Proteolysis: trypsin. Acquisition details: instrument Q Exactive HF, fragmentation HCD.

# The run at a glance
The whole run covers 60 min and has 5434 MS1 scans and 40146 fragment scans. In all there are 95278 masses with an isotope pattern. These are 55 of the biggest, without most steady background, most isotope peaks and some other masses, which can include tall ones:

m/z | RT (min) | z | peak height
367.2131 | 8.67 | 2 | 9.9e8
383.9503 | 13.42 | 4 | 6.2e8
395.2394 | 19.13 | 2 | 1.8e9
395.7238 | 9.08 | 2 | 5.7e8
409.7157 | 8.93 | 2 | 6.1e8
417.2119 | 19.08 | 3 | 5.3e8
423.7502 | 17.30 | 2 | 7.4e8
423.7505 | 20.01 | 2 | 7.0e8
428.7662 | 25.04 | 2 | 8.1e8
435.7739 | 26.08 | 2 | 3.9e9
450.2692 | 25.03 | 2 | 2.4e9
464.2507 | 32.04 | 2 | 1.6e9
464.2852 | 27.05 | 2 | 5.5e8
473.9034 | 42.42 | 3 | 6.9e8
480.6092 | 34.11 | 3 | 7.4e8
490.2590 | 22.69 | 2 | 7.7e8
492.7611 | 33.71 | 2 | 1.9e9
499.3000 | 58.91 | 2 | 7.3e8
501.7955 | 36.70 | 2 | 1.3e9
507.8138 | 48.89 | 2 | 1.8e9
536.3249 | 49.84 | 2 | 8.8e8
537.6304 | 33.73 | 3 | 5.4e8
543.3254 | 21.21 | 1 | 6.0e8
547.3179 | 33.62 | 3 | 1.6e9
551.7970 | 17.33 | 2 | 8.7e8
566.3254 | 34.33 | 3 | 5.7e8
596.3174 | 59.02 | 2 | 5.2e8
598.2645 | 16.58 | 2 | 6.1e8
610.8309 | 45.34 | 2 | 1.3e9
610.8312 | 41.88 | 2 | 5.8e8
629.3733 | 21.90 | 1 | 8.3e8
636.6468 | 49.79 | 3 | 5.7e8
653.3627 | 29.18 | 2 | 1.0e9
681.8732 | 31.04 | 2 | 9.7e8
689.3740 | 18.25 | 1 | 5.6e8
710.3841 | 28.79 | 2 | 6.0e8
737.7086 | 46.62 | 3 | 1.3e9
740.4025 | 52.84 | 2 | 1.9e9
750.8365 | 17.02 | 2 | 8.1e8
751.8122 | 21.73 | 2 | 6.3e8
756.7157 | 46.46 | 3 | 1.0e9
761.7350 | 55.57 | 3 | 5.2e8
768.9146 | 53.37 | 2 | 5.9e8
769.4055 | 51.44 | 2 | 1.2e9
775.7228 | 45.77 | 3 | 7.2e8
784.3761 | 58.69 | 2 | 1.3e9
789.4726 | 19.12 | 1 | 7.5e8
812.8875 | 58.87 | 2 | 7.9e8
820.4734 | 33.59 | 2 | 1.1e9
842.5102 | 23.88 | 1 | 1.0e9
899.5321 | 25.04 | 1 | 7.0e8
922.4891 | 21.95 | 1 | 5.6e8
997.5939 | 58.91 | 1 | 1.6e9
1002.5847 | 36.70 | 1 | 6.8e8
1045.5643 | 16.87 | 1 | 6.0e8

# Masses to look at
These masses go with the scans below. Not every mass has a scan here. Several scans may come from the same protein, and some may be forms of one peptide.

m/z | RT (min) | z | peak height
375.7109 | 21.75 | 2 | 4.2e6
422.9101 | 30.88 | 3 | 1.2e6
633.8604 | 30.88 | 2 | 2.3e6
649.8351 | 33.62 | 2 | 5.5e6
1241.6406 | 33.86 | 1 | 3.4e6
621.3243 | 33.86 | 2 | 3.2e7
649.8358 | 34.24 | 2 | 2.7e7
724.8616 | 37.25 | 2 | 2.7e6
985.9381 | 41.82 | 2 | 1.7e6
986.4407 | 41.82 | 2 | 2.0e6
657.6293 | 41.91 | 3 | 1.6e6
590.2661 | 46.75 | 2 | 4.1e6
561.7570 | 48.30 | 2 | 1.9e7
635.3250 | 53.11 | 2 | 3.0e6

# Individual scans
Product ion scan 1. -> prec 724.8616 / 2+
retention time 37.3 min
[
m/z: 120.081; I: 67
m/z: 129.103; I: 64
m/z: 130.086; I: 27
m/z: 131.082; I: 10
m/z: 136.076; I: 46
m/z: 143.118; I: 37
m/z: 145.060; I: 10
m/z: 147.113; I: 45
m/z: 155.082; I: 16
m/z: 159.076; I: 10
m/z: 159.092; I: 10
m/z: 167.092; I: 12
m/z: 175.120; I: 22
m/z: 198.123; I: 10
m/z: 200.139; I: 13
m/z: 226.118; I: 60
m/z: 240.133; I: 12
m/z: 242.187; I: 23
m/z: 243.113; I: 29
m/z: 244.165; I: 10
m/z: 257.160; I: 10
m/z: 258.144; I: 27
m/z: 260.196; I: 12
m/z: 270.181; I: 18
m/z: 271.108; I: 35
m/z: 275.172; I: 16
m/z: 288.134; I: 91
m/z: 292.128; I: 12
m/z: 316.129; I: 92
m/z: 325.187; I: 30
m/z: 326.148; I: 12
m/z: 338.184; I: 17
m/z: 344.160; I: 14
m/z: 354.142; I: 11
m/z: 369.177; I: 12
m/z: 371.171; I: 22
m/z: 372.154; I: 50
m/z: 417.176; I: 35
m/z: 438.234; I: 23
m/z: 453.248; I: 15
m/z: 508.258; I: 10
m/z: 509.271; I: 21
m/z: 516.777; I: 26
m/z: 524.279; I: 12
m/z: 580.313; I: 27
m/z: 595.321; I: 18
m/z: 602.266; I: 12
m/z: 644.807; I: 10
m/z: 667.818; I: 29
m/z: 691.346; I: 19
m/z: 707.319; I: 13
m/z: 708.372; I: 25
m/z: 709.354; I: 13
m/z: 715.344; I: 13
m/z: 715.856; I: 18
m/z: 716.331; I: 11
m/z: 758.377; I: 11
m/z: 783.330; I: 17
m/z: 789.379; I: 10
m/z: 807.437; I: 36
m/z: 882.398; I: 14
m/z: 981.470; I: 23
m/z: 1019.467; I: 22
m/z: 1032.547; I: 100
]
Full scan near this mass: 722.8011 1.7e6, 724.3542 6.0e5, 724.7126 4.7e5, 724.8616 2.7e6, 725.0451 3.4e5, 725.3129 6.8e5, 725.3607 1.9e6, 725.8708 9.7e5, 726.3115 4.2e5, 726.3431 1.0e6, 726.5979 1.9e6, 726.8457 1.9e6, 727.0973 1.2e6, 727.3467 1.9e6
Peak assignments: {"175.12": "y1 +R", "338.18": "y2 +Y", "783.33": "y6", "882.40": "y7 +V", "981.47": "y8 +V", "155.08": "b2 +GP", "369.18": "b4 +VD", "715.86": "parent-H2O²⁺", "136.08": "imm. Y"}
Sequence: GPVDVVVGD[Carbamidomethyl]TDYR
Estimated probability: 20%
Next best: GPVDVVVGDTD[Carbamidomethyl]YR 20%

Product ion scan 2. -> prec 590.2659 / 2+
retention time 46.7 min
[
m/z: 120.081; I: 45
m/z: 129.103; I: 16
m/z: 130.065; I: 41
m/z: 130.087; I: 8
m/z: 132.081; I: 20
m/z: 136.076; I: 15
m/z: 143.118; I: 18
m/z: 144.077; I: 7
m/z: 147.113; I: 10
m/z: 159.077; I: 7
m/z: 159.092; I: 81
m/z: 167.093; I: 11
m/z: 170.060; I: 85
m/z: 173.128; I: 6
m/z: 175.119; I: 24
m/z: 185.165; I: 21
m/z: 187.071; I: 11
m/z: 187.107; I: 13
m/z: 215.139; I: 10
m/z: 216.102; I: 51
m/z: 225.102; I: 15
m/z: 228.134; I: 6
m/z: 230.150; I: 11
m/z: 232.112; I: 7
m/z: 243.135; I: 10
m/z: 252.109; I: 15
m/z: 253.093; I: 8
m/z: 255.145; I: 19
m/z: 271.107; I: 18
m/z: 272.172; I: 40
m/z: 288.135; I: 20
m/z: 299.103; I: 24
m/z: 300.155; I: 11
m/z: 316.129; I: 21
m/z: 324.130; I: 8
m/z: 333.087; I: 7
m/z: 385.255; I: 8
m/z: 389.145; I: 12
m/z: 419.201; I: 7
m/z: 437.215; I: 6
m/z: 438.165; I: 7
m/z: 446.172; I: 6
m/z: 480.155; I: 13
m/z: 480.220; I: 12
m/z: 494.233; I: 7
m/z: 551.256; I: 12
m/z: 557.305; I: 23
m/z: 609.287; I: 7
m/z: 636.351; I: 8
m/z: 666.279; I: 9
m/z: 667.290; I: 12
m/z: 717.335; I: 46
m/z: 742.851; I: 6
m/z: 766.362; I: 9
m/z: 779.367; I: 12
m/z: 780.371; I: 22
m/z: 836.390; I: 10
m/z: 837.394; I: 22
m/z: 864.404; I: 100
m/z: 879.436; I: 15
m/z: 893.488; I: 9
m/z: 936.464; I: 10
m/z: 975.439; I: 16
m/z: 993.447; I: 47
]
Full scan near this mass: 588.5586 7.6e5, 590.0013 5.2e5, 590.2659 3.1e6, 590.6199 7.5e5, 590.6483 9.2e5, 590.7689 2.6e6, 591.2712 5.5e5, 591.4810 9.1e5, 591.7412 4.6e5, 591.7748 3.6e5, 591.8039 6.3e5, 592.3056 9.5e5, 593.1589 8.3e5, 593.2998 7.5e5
Peak assignments: {"175.12": "y1 +R", "272.17": "y2 +P", "385.26": "y3 +I", "557.31": "y4 +D[Carbamidomethyl]", "717.34": "y5 +C[Carbamidomethyl]", "864.40": "y6 +F", "993.45": "y7 +E", "316.13": "b2 +WE", "255.15": "y2-NH3", "975.44": "y7-H2O", "288.14": "a2", "333.09": "int C[Carbamidomethyl]D[Carbamidomethyl]", "446.17": "int C[Carbamidomethyl]D[Carbamidomethyl]I", "480.16": "int FC[Carbamidomethyl]D[Carbamidomethyl]", "120.08": "imm. F", "159.09": "imm. W"}
Sequence: WEFC[Carbamidomethyl]D[Carbamidomethyl]IPR
Estimated probability: 90%

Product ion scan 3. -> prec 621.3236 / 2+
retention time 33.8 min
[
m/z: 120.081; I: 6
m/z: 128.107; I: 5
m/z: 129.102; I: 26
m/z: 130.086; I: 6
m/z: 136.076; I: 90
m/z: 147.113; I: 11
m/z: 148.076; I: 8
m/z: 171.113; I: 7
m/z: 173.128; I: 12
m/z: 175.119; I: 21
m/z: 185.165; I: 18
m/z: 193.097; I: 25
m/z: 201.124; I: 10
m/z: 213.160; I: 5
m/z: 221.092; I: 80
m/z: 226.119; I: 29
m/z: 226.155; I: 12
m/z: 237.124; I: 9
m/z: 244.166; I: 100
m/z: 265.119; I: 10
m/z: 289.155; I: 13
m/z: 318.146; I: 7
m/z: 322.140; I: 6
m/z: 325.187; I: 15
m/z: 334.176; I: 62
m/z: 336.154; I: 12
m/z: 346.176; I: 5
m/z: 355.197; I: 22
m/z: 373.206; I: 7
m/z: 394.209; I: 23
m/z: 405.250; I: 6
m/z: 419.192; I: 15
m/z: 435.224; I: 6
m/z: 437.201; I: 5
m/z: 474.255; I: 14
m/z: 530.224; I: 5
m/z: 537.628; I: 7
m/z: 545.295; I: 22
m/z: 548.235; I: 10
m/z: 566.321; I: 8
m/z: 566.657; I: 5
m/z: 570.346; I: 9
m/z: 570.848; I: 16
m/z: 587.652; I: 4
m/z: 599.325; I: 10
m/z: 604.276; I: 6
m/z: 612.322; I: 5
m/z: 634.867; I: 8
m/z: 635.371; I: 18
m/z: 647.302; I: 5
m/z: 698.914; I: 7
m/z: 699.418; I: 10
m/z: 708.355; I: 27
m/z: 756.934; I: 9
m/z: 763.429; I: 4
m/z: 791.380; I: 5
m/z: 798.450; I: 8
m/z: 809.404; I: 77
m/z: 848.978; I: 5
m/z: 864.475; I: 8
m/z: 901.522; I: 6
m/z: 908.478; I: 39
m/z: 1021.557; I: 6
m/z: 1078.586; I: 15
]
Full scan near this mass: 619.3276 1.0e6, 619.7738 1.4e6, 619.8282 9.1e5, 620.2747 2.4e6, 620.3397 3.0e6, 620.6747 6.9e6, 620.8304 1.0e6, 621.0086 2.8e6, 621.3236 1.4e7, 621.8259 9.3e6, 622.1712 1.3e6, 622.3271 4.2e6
Peak assignments: {"147.11": "y1 +K", "244.17": "y2 +P", "373.21": "y3 +E", "474.26": "y4 +T", "545.30": "y5 +A", "708.36": "y6 +Y", "809.40": "y7 +T", "908.48": "y8 +V", "1021.56": "y9 +L", "1078.59": "y10 +G", "221.09": "b2 +YG", "334.18": "b3 +L", "129.10": "y1-H2O", "130.09": "y1-NH3", "226.16": "y2-H2O", "355.20": "y3-H2O", "193.10": "a2", "612.32": "parent-H2O²⁺", "171.11": "int GL", "173.13": "int VT-CO", "185.17": "int LV-CO", "201.12": "int VT", "213.16": "int LV", "237.12": "int TY-CO", "265.12": "int TY", "318.15": "int TYA-H2O", "336.15": "int TYA", "435.22": "int VTYA", "437.20": "int TYAT", "136.08": "imm. Y"}
Sequence: YGLVTYATEPK
Estimated probability: 99%

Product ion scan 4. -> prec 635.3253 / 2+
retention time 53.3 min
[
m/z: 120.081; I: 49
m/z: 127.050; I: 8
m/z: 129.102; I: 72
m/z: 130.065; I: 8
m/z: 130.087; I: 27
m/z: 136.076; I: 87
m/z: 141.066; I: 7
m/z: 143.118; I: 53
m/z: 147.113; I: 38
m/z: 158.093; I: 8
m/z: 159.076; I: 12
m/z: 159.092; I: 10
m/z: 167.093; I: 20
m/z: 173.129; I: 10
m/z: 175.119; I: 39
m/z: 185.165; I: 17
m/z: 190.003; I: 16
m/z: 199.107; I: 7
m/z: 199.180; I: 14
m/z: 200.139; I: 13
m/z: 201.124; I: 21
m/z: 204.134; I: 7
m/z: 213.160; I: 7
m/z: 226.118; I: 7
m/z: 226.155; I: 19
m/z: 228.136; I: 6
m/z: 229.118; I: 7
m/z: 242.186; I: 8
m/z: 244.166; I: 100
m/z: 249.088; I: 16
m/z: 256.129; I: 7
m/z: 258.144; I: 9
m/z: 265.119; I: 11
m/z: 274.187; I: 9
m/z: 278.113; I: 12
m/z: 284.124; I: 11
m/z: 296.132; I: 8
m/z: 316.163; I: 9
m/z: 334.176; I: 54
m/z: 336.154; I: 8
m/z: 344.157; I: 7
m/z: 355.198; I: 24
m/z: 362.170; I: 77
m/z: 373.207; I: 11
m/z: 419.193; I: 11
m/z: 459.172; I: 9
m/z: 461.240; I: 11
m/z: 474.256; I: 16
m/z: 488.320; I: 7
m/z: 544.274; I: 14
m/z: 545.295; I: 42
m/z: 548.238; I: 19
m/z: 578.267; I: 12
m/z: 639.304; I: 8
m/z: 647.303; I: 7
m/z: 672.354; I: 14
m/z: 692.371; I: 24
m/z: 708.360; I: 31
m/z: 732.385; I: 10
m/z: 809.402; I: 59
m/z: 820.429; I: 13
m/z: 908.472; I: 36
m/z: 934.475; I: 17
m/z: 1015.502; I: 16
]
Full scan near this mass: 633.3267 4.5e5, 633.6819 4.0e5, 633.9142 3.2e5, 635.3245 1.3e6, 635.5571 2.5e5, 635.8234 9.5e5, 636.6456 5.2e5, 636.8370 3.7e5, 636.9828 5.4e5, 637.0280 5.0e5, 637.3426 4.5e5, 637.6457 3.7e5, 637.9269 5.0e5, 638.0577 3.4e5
Relative to scan 3, this peptide measures about 28.00 Da heavier. The peaks in common include scan 3's y1, y2, y3, y4, y5, y6, y7 and y8. Shifted by that mass: scan 3's b2 to 249.09, b3 to 362.17.
Peak assignments: {"147.11": "y1 +K", "244.17": "y2 +P", "373.21": "y3 +E", "474.26": "y4 +T", "545.30": "y5 +A", "708.36": "y6 +Y", "809.40": "y7 +T", "908.47": "y8 +V", "249.09": "b2 +[Formyl]-YG", "362.17": "b3 +L", "461.24": "b4 +V", "129.10": "y1-H2O", "130.09": "y1-NH3", "226.16": "y2-H2O", "355.20": "y3-H2O", "344.16": "b3-H2O", "544.27": "b5-H2O", "334.18": "a3", "173.13": "int VT-CO", "185.17": "int LV-CO", "201.12": "int VT", "213.16": "int LV", "265.12": "int TY", "336.15": "int TYA", "136.08": "imm. Y"}
Sequence: [Formyl]-YGLVTYATEPK
Estimated probability: 90%

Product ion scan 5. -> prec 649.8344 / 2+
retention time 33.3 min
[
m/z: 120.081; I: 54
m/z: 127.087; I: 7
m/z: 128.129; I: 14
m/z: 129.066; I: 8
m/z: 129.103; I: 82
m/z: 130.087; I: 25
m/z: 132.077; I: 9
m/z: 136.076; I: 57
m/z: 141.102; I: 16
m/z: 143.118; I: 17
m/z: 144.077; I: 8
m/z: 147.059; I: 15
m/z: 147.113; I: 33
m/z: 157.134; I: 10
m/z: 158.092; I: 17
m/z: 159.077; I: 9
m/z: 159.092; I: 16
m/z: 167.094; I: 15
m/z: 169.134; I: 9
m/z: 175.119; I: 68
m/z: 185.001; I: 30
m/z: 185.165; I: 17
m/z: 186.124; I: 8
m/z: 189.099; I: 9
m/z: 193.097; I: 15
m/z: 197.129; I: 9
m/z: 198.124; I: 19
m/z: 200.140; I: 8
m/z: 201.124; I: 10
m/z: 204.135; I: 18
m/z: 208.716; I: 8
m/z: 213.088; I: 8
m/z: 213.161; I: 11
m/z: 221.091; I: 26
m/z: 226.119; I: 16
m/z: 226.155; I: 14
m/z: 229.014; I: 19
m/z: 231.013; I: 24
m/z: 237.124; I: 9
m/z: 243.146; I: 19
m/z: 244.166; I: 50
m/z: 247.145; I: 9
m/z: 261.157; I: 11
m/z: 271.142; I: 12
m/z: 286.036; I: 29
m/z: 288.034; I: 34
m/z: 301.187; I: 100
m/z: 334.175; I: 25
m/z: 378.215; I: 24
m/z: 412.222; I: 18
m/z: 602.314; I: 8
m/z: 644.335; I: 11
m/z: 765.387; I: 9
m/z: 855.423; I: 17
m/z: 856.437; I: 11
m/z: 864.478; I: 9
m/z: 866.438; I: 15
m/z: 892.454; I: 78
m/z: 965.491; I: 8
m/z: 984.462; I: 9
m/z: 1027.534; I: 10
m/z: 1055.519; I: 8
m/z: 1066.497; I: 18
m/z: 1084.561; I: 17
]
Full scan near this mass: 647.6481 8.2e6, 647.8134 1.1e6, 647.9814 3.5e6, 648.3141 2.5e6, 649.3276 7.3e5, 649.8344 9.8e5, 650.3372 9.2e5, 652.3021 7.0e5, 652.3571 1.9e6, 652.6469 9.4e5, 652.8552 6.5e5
Compared with scan 3, this peptide measures about 57.02 Da heavier. Recurring here: that scan's b2, b3, y1 and y2. Shifted by that mass: that scan's y5 to 602.31, y6 to 765.39, y7 to 866.44, y8 to 965.49.
Peak assignments: {"147.11": "y1 +K", "244.17": "y2 +P", "602.31": "y5 +ATE[Carbamidomethyl]", "765.39": "y6 +Y", "866.44": "y7 +T", "965.49": "y8 +V", "221.09": "b2 +YG", "334.18": "b3 +L", "1055.52": "b9", "129.10": "y1-H2O", "130.09": "y1-NH3", "226.16": "y2-H2O", "412.22": "y3-H2O", "193.10": "a2", "136.08": "imm. Y"}
Sequence: YGLVTYATE[Carbamidomethyl]PK
Estimated probability: 75%

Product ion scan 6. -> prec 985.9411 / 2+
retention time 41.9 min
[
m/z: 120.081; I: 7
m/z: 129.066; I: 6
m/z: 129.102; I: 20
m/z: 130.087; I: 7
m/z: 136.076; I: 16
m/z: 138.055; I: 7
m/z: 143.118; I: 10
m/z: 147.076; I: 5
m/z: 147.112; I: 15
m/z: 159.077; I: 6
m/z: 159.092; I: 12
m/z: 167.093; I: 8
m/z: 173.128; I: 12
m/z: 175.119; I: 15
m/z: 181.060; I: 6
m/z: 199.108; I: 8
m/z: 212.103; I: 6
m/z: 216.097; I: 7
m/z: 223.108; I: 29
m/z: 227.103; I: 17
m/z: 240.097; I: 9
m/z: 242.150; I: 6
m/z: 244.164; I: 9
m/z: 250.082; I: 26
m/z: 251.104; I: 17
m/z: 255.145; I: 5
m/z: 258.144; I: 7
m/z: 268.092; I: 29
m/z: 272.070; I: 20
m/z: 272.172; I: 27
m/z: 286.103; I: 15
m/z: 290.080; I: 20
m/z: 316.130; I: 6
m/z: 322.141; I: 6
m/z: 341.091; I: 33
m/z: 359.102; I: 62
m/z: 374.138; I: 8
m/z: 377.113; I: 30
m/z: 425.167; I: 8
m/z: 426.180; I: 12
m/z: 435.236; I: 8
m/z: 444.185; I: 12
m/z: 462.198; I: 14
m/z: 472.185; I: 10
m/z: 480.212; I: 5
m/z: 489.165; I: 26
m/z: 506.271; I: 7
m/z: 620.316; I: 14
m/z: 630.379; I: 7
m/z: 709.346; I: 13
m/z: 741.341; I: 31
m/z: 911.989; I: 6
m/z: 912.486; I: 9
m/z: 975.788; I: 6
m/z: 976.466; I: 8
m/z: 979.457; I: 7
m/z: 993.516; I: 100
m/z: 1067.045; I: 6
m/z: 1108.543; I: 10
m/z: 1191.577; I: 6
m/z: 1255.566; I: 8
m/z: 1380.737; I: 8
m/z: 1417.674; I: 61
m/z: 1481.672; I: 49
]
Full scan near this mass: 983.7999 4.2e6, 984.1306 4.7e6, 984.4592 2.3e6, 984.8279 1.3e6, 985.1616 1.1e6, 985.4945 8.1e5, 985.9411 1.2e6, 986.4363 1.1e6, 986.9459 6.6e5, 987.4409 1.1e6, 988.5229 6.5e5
Peak assignments: {"175.12": "y1 +R", "272.17": "y2 +P", "435.24": "y3 +Y", "506.27": "y4 +A", "620.32": "y5 +N", "993.52": "y8 +PYL", "1108.54": "y9 +D", "1481.67": "y12 +PEM[Oxidation]", "741.34": "y12²⁺", "290.08": "b2 +EC[Carbamidomethyl]", "377.11": "b3 +S", "255.15": "y2-NH3", "1191.58": "y10-CH4SO", "1417.67": "y12-CH4SO", "709.35": "y12-CH4SO²⁺", "272.07": "b2-H2O", "359.10": "b3-H2O", "472.19": "b4-H2O", "199.11": "int PE-CO", "227.10": "int PE", "374.14": "int PEM[Oxidation]", "489.17": "int PEM[Oxidation]D", "136.08": "imm. Y"}
Sequence: EC[Carbamidomethyl]SIPEM[Oxidation]DPYLNAYPR
Estimated probability: 99%

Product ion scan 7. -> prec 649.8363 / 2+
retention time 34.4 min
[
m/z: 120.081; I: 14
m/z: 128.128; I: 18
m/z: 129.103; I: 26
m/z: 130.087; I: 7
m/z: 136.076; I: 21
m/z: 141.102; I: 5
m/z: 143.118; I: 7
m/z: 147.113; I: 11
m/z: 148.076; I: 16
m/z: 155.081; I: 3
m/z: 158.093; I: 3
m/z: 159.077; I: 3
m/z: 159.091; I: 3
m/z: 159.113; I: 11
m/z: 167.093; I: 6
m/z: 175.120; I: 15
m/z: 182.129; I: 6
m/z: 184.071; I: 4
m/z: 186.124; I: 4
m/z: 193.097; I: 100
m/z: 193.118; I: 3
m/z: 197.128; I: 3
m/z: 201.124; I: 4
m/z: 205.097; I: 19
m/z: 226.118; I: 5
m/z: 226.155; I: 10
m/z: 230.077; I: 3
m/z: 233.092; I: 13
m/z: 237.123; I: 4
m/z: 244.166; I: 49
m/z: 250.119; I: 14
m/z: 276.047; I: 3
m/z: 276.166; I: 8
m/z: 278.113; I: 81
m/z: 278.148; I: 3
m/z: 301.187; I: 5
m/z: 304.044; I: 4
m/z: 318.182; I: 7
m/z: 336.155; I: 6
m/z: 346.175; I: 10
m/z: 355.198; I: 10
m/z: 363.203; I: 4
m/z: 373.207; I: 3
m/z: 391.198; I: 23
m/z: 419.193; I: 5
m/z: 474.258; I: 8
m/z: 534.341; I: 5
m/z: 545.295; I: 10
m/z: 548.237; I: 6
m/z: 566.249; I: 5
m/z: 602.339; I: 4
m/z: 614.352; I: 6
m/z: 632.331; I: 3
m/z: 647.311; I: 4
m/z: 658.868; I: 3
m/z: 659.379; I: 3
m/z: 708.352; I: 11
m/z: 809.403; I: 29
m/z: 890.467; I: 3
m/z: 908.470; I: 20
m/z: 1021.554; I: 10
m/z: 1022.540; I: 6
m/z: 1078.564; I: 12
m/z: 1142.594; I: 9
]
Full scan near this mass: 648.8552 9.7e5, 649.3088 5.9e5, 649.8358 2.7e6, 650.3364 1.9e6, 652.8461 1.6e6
Compared with scan 3, the neutral mass is about 57.03 Da heavier. Shared peaks include that scan's y2, y3, y4, y5, y6, y7, y8 and y9. Shifted by that mass: that scan's b2 to 278.11, b3 to 391.20.
Peak assignments: {"147.11": "y1 +K", "244.17": "y2 +P", "373.21": "y3 +E", "474.26": "y4 +T", "545.30": "y5 +A", "708.35": "y6 +Y", "809.40": "y7 +T", "908.47": "y8 +V", "1021.55": "y9 +L", "278.11": "b2 +[Carbamidomethyl]-YG", "391.20": "b3 +L", "129.10": "y1-H2O", "130.09": "y1-NH3", "226.16": "y2-H2O", "355.20": "y3-H2O", "890.47": "y8-H2O", "193.10": "a1", "250.12": "a2", "363.20": "a3", "201.12": "int VT", "336.16": "int TYA", "136.08": "imm. Y"}
Sequence: [Carbamidomethyl]-YGLVTYATEPK
Estimated probability: 70%

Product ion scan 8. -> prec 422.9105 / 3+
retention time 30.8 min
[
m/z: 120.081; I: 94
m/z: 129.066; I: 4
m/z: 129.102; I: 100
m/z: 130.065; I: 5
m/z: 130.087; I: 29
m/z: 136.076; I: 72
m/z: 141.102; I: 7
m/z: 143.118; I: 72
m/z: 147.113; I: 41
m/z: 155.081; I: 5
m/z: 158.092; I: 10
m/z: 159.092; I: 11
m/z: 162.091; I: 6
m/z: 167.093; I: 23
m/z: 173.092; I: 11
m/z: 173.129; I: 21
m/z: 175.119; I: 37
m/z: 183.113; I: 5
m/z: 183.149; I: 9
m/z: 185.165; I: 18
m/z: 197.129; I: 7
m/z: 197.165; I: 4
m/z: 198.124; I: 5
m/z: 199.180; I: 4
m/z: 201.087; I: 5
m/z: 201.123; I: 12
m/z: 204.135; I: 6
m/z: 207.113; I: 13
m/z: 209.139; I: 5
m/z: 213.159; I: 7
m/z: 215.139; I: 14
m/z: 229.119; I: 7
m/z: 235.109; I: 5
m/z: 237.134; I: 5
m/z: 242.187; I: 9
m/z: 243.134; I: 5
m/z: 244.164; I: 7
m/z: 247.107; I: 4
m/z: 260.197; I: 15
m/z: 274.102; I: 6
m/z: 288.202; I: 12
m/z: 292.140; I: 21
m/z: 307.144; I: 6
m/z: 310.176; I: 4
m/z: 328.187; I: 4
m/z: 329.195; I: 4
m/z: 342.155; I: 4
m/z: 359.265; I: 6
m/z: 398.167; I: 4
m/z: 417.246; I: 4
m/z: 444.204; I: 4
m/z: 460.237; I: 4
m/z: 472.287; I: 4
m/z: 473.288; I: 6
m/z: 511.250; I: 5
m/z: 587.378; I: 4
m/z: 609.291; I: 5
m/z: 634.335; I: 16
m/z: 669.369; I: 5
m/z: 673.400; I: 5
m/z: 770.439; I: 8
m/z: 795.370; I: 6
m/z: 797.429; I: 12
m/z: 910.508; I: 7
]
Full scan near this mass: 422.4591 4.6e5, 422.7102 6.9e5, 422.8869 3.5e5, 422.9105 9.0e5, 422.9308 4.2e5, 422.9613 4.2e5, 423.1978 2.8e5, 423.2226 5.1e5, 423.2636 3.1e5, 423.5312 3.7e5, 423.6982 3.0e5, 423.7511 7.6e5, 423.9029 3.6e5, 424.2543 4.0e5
Peak assignments: {"147.11": "y1 +K", "260.20": "y2 +I", "359.27": "y3 +V", "587.38": "y5 +DI", "242.19": "b2 +KL", "795.37": "b6", "129.10": "y1-H2O", "130.09": "y1-NH3", "328.19": "int DIV", "136.08": "imm. Y"}
Sequence: KLM[Oxidation]QYDIVIK
Estimated probability: 99%

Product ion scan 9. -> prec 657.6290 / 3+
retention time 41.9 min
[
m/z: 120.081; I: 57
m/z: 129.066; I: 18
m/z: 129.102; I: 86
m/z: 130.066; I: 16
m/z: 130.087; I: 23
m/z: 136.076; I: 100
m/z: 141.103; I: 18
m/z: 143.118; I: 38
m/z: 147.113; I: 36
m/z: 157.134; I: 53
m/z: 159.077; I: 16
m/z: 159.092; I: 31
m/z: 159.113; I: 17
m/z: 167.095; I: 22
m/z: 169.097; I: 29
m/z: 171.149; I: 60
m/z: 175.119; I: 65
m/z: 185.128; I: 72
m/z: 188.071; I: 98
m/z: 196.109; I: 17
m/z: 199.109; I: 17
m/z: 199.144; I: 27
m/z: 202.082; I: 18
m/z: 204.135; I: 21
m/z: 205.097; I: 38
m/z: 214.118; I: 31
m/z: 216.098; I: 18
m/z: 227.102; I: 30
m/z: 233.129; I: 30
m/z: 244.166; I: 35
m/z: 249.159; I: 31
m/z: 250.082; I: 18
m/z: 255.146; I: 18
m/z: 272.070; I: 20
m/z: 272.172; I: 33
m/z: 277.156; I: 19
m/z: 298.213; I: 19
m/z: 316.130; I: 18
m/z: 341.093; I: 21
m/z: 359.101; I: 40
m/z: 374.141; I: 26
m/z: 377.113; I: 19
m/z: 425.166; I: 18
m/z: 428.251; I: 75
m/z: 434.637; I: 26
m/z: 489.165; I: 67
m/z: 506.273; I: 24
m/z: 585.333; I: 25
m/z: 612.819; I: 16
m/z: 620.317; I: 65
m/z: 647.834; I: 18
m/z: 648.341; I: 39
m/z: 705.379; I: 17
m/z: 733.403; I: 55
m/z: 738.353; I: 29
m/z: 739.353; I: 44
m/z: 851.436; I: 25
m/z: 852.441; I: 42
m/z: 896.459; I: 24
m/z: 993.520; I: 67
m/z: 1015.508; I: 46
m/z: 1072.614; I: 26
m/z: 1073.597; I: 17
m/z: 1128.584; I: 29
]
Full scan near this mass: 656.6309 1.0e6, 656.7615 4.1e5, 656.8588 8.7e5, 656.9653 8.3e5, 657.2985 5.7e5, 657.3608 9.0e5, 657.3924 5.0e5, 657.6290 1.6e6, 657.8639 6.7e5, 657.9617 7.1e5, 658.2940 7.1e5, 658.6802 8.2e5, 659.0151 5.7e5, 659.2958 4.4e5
Same neutral mass as scan 6, at another charge and at about the same time. The peaks in common include scan 6's b3, y1, y2, y4, y5 and y8.
Peak assignments: {"175.12": "y1 +R", "272.17": "y2 +P", "506.27": "y4 +AY", "620.32": "y5 +N", "733.40": "y6 +L", "896.46": "y7 +Y", "993.52": "y8 +P", "377.11": "b3 +EC[Carbamidomethyl]S", "255.15": "y2-NH3", "272.07": "b2-H2O", "359.10": "b3-H2O", "374.14": "int PEM[Oxidation]", "489.17": "int PEM[Oxidation]D", "136.08": "imm. Y"}
Sequence: EC[Carbamidomethyl]SIPEM[Oxidation]DPYLNAYPR
Estimated probability: 99%

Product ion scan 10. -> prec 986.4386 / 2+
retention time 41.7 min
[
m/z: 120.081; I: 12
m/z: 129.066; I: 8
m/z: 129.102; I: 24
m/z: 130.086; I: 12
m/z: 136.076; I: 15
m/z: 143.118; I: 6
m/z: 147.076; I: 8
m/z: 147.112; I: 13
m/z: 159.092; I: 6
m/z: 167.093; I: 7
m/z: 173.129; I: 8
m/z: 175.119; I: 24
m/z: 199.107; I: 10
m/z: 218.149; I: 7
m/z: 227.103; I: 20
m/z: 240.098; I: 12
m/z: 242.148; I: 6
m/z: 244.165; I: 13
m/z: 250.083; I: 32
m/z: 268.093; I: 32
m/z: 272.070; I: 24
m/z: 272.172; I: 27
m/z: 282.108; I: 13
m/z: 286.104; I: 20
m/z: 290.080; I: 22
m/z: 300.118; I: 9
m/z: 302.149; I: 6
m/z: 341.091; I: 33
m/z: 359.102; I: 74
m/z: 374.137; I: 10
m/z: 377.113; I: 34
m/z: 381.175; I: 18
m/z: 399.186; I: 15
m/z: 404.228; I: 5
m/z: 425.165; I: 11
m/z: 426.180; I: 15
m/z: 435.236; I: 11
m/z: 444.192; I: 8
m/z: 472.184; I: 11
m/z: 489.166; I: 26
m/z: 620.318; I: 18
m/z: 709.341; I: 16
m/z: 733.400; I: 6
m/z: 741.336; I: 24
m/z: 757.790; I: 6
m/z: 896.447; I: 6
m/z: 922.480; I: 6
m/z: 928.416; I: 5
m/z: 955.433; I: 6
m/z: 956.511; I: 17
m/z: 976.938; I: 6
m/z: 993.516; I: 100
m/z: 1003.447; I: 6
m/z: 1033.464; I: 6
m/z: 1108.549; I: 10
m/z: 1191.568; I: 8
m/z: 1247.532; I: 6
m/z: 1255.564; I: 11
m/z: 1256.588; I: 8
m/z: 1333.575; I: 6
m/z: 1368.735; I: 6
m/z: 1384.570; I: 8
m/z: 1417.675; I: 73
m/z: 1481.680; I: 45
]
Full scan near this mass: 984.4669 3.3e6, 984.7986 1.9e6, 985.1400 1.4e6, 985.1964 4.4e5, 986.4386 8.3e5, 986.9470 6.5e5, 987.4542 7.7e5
Peak assignments: {"175.12": "y1 +R", "272.17": "y2 +P", "435.24": "y3 +Y", "620.32": "y5 +NA", "733.40": "y6 +L", "993.52": "y8 +PY", "1108.55": "y9 +D", "1481.68": "y12 +PEM[Oxidation]", "741.34": "y12²⁺", "290.08": "b2 +EC[Carbamidomethyl]", "377.11": "b3 +S", "1417.68": "y12-CH4SO", "709.34": "y12-CH4SO²⁺", "272.07": "b2-H2O", "359.10": "b3-H2O", "472.18": "b4-H2O", "976.94": "parent-H2O²⁺", "199.11": "int PE-CO", "227.10": "int PE", "374.14": "int PEM[Oxidation]", "489.17": "int PEM[Oxidation]D", "136.08": "imm. Y"}
Sequence: EC[Carbamidomethyl]SIPEM[Oxidation]DPYLNAYPR as its M+1 isotope
Estimated probability: 99%

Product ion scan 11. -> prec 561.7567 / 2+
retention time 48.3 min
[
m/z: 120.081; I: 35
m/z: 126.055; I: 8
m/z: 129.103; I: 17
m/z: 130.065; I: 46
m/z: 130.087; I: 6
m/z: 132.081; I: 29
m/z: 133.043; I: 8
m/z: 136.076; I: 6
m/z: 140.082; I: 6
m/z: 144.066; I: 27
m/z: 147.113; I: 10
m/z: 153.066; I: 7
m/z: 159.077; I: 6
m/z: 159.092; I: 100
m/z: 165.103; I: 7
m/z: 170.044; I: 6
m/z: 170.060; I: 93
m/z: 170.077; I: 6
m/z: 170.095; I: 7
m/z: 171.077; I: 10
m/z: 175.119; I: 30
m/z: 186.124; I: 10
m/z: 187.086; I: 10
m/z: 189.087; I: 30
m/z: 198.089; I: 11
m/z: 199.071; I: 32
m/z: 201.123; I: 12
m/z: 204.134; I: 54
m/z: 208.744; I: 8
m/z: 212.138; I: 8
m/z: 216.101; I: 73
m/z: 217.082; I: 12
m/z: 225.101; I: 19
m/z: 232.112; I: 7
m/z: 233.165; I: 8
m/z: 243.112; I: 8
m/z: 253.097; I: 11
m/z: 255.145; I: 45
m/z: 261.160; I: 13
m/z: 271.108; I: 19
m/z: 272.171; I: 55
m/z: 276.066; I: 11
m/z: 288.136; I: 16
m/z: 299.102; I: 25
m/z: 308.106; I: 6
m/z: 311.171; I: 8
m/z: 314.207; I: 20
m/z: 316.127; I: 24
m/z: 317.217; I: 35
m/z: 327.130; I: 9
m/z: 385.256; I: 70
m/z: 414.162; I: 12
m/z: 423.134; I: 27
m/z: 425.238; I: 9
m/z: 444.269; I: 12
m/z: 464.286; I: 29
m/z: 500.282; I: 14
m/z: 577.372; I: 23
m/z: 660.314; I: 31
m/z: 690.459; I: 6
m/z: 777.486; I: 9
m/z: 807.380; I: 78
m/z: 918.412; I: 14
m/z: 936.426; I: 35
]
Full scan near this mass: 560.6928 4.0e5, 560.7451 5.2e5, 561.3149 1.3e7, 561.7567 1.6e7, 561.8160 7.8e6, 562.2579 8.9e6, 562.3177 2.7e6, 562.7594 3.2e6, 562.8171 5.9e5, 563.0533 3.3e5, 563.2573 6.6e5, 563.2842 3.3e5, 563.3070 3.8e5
Compared with scan 2, this peptide measures about 57.02 Da lighter. The peaks in common include scan 2's b2, y1, y2 and y3. Shifted by that mass: that scan's y4 to 500.28, y5 to 660.31, y6 to 807.38, y7 to 936.43.
Peak assignments: {"175.12": "y1 +R", "272.17": "y2 +P", "385.26": "y3 +I", "500.28": "y4 +D", "660.31": "y5 +C[Carbamidomethyl]", "807.38": "y6 +F", "936.43": "y7 +E", "316.13": "b2 +WE", "255.15": "y2-NH3", "918.41": "y7-H2O", "288.14": "a2", "423.13": "int FC[Carbamidomethyl]D", "120.08": "imm. F", "133.04": "imm. C(cam)", "159.09": "imm. W"}
Sequence: WEFC[Carbamidomethyl]DIPR
Estimated probability: 99%

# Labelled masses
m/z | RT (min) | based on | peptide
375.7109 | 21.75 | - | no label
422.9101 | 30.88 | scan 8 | KLM[Oxidation]QYDIVIK
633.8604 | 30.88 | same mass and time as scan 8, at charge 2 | KLM[Oxidation]QYDIVIK
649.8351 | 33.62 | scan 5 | YGLVTYATE[Carbamidomethyl]PK (uncertain)
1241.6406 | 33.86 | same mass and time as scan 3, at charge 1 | YGLVTYATEPK
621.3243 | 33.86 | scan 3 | YGLVTYATEPK
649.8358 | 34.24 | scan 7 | [Carbamidomethyl]-YGLVTYATEPK (uncertain)
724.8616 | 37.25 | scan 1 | GPVDVVVGD[Carbamidomethyl]TDYR (only a guess)
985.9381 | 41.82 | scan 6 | EC[Carbamidomethyl]SIPEM[Oxidation]DPYLNAYPR
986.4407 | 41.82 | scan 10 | EC[Carbamidomethyl]SIPEM[Oxidation]DPYLNAYPR as its M+1 isotope
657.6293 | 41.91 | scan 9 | EC[Carbamidomethyl]SIPEM[Oxidation]DPYLNAYPR
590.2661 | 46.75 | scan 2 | WEFC[Carbamidomethyl]D[Carbamidomethyl]IPR
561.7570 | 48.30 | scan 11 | WEFC[Carbamidomethyl]DIPR
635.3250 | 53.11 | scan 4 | [Formyl]-YGLVTYATEPK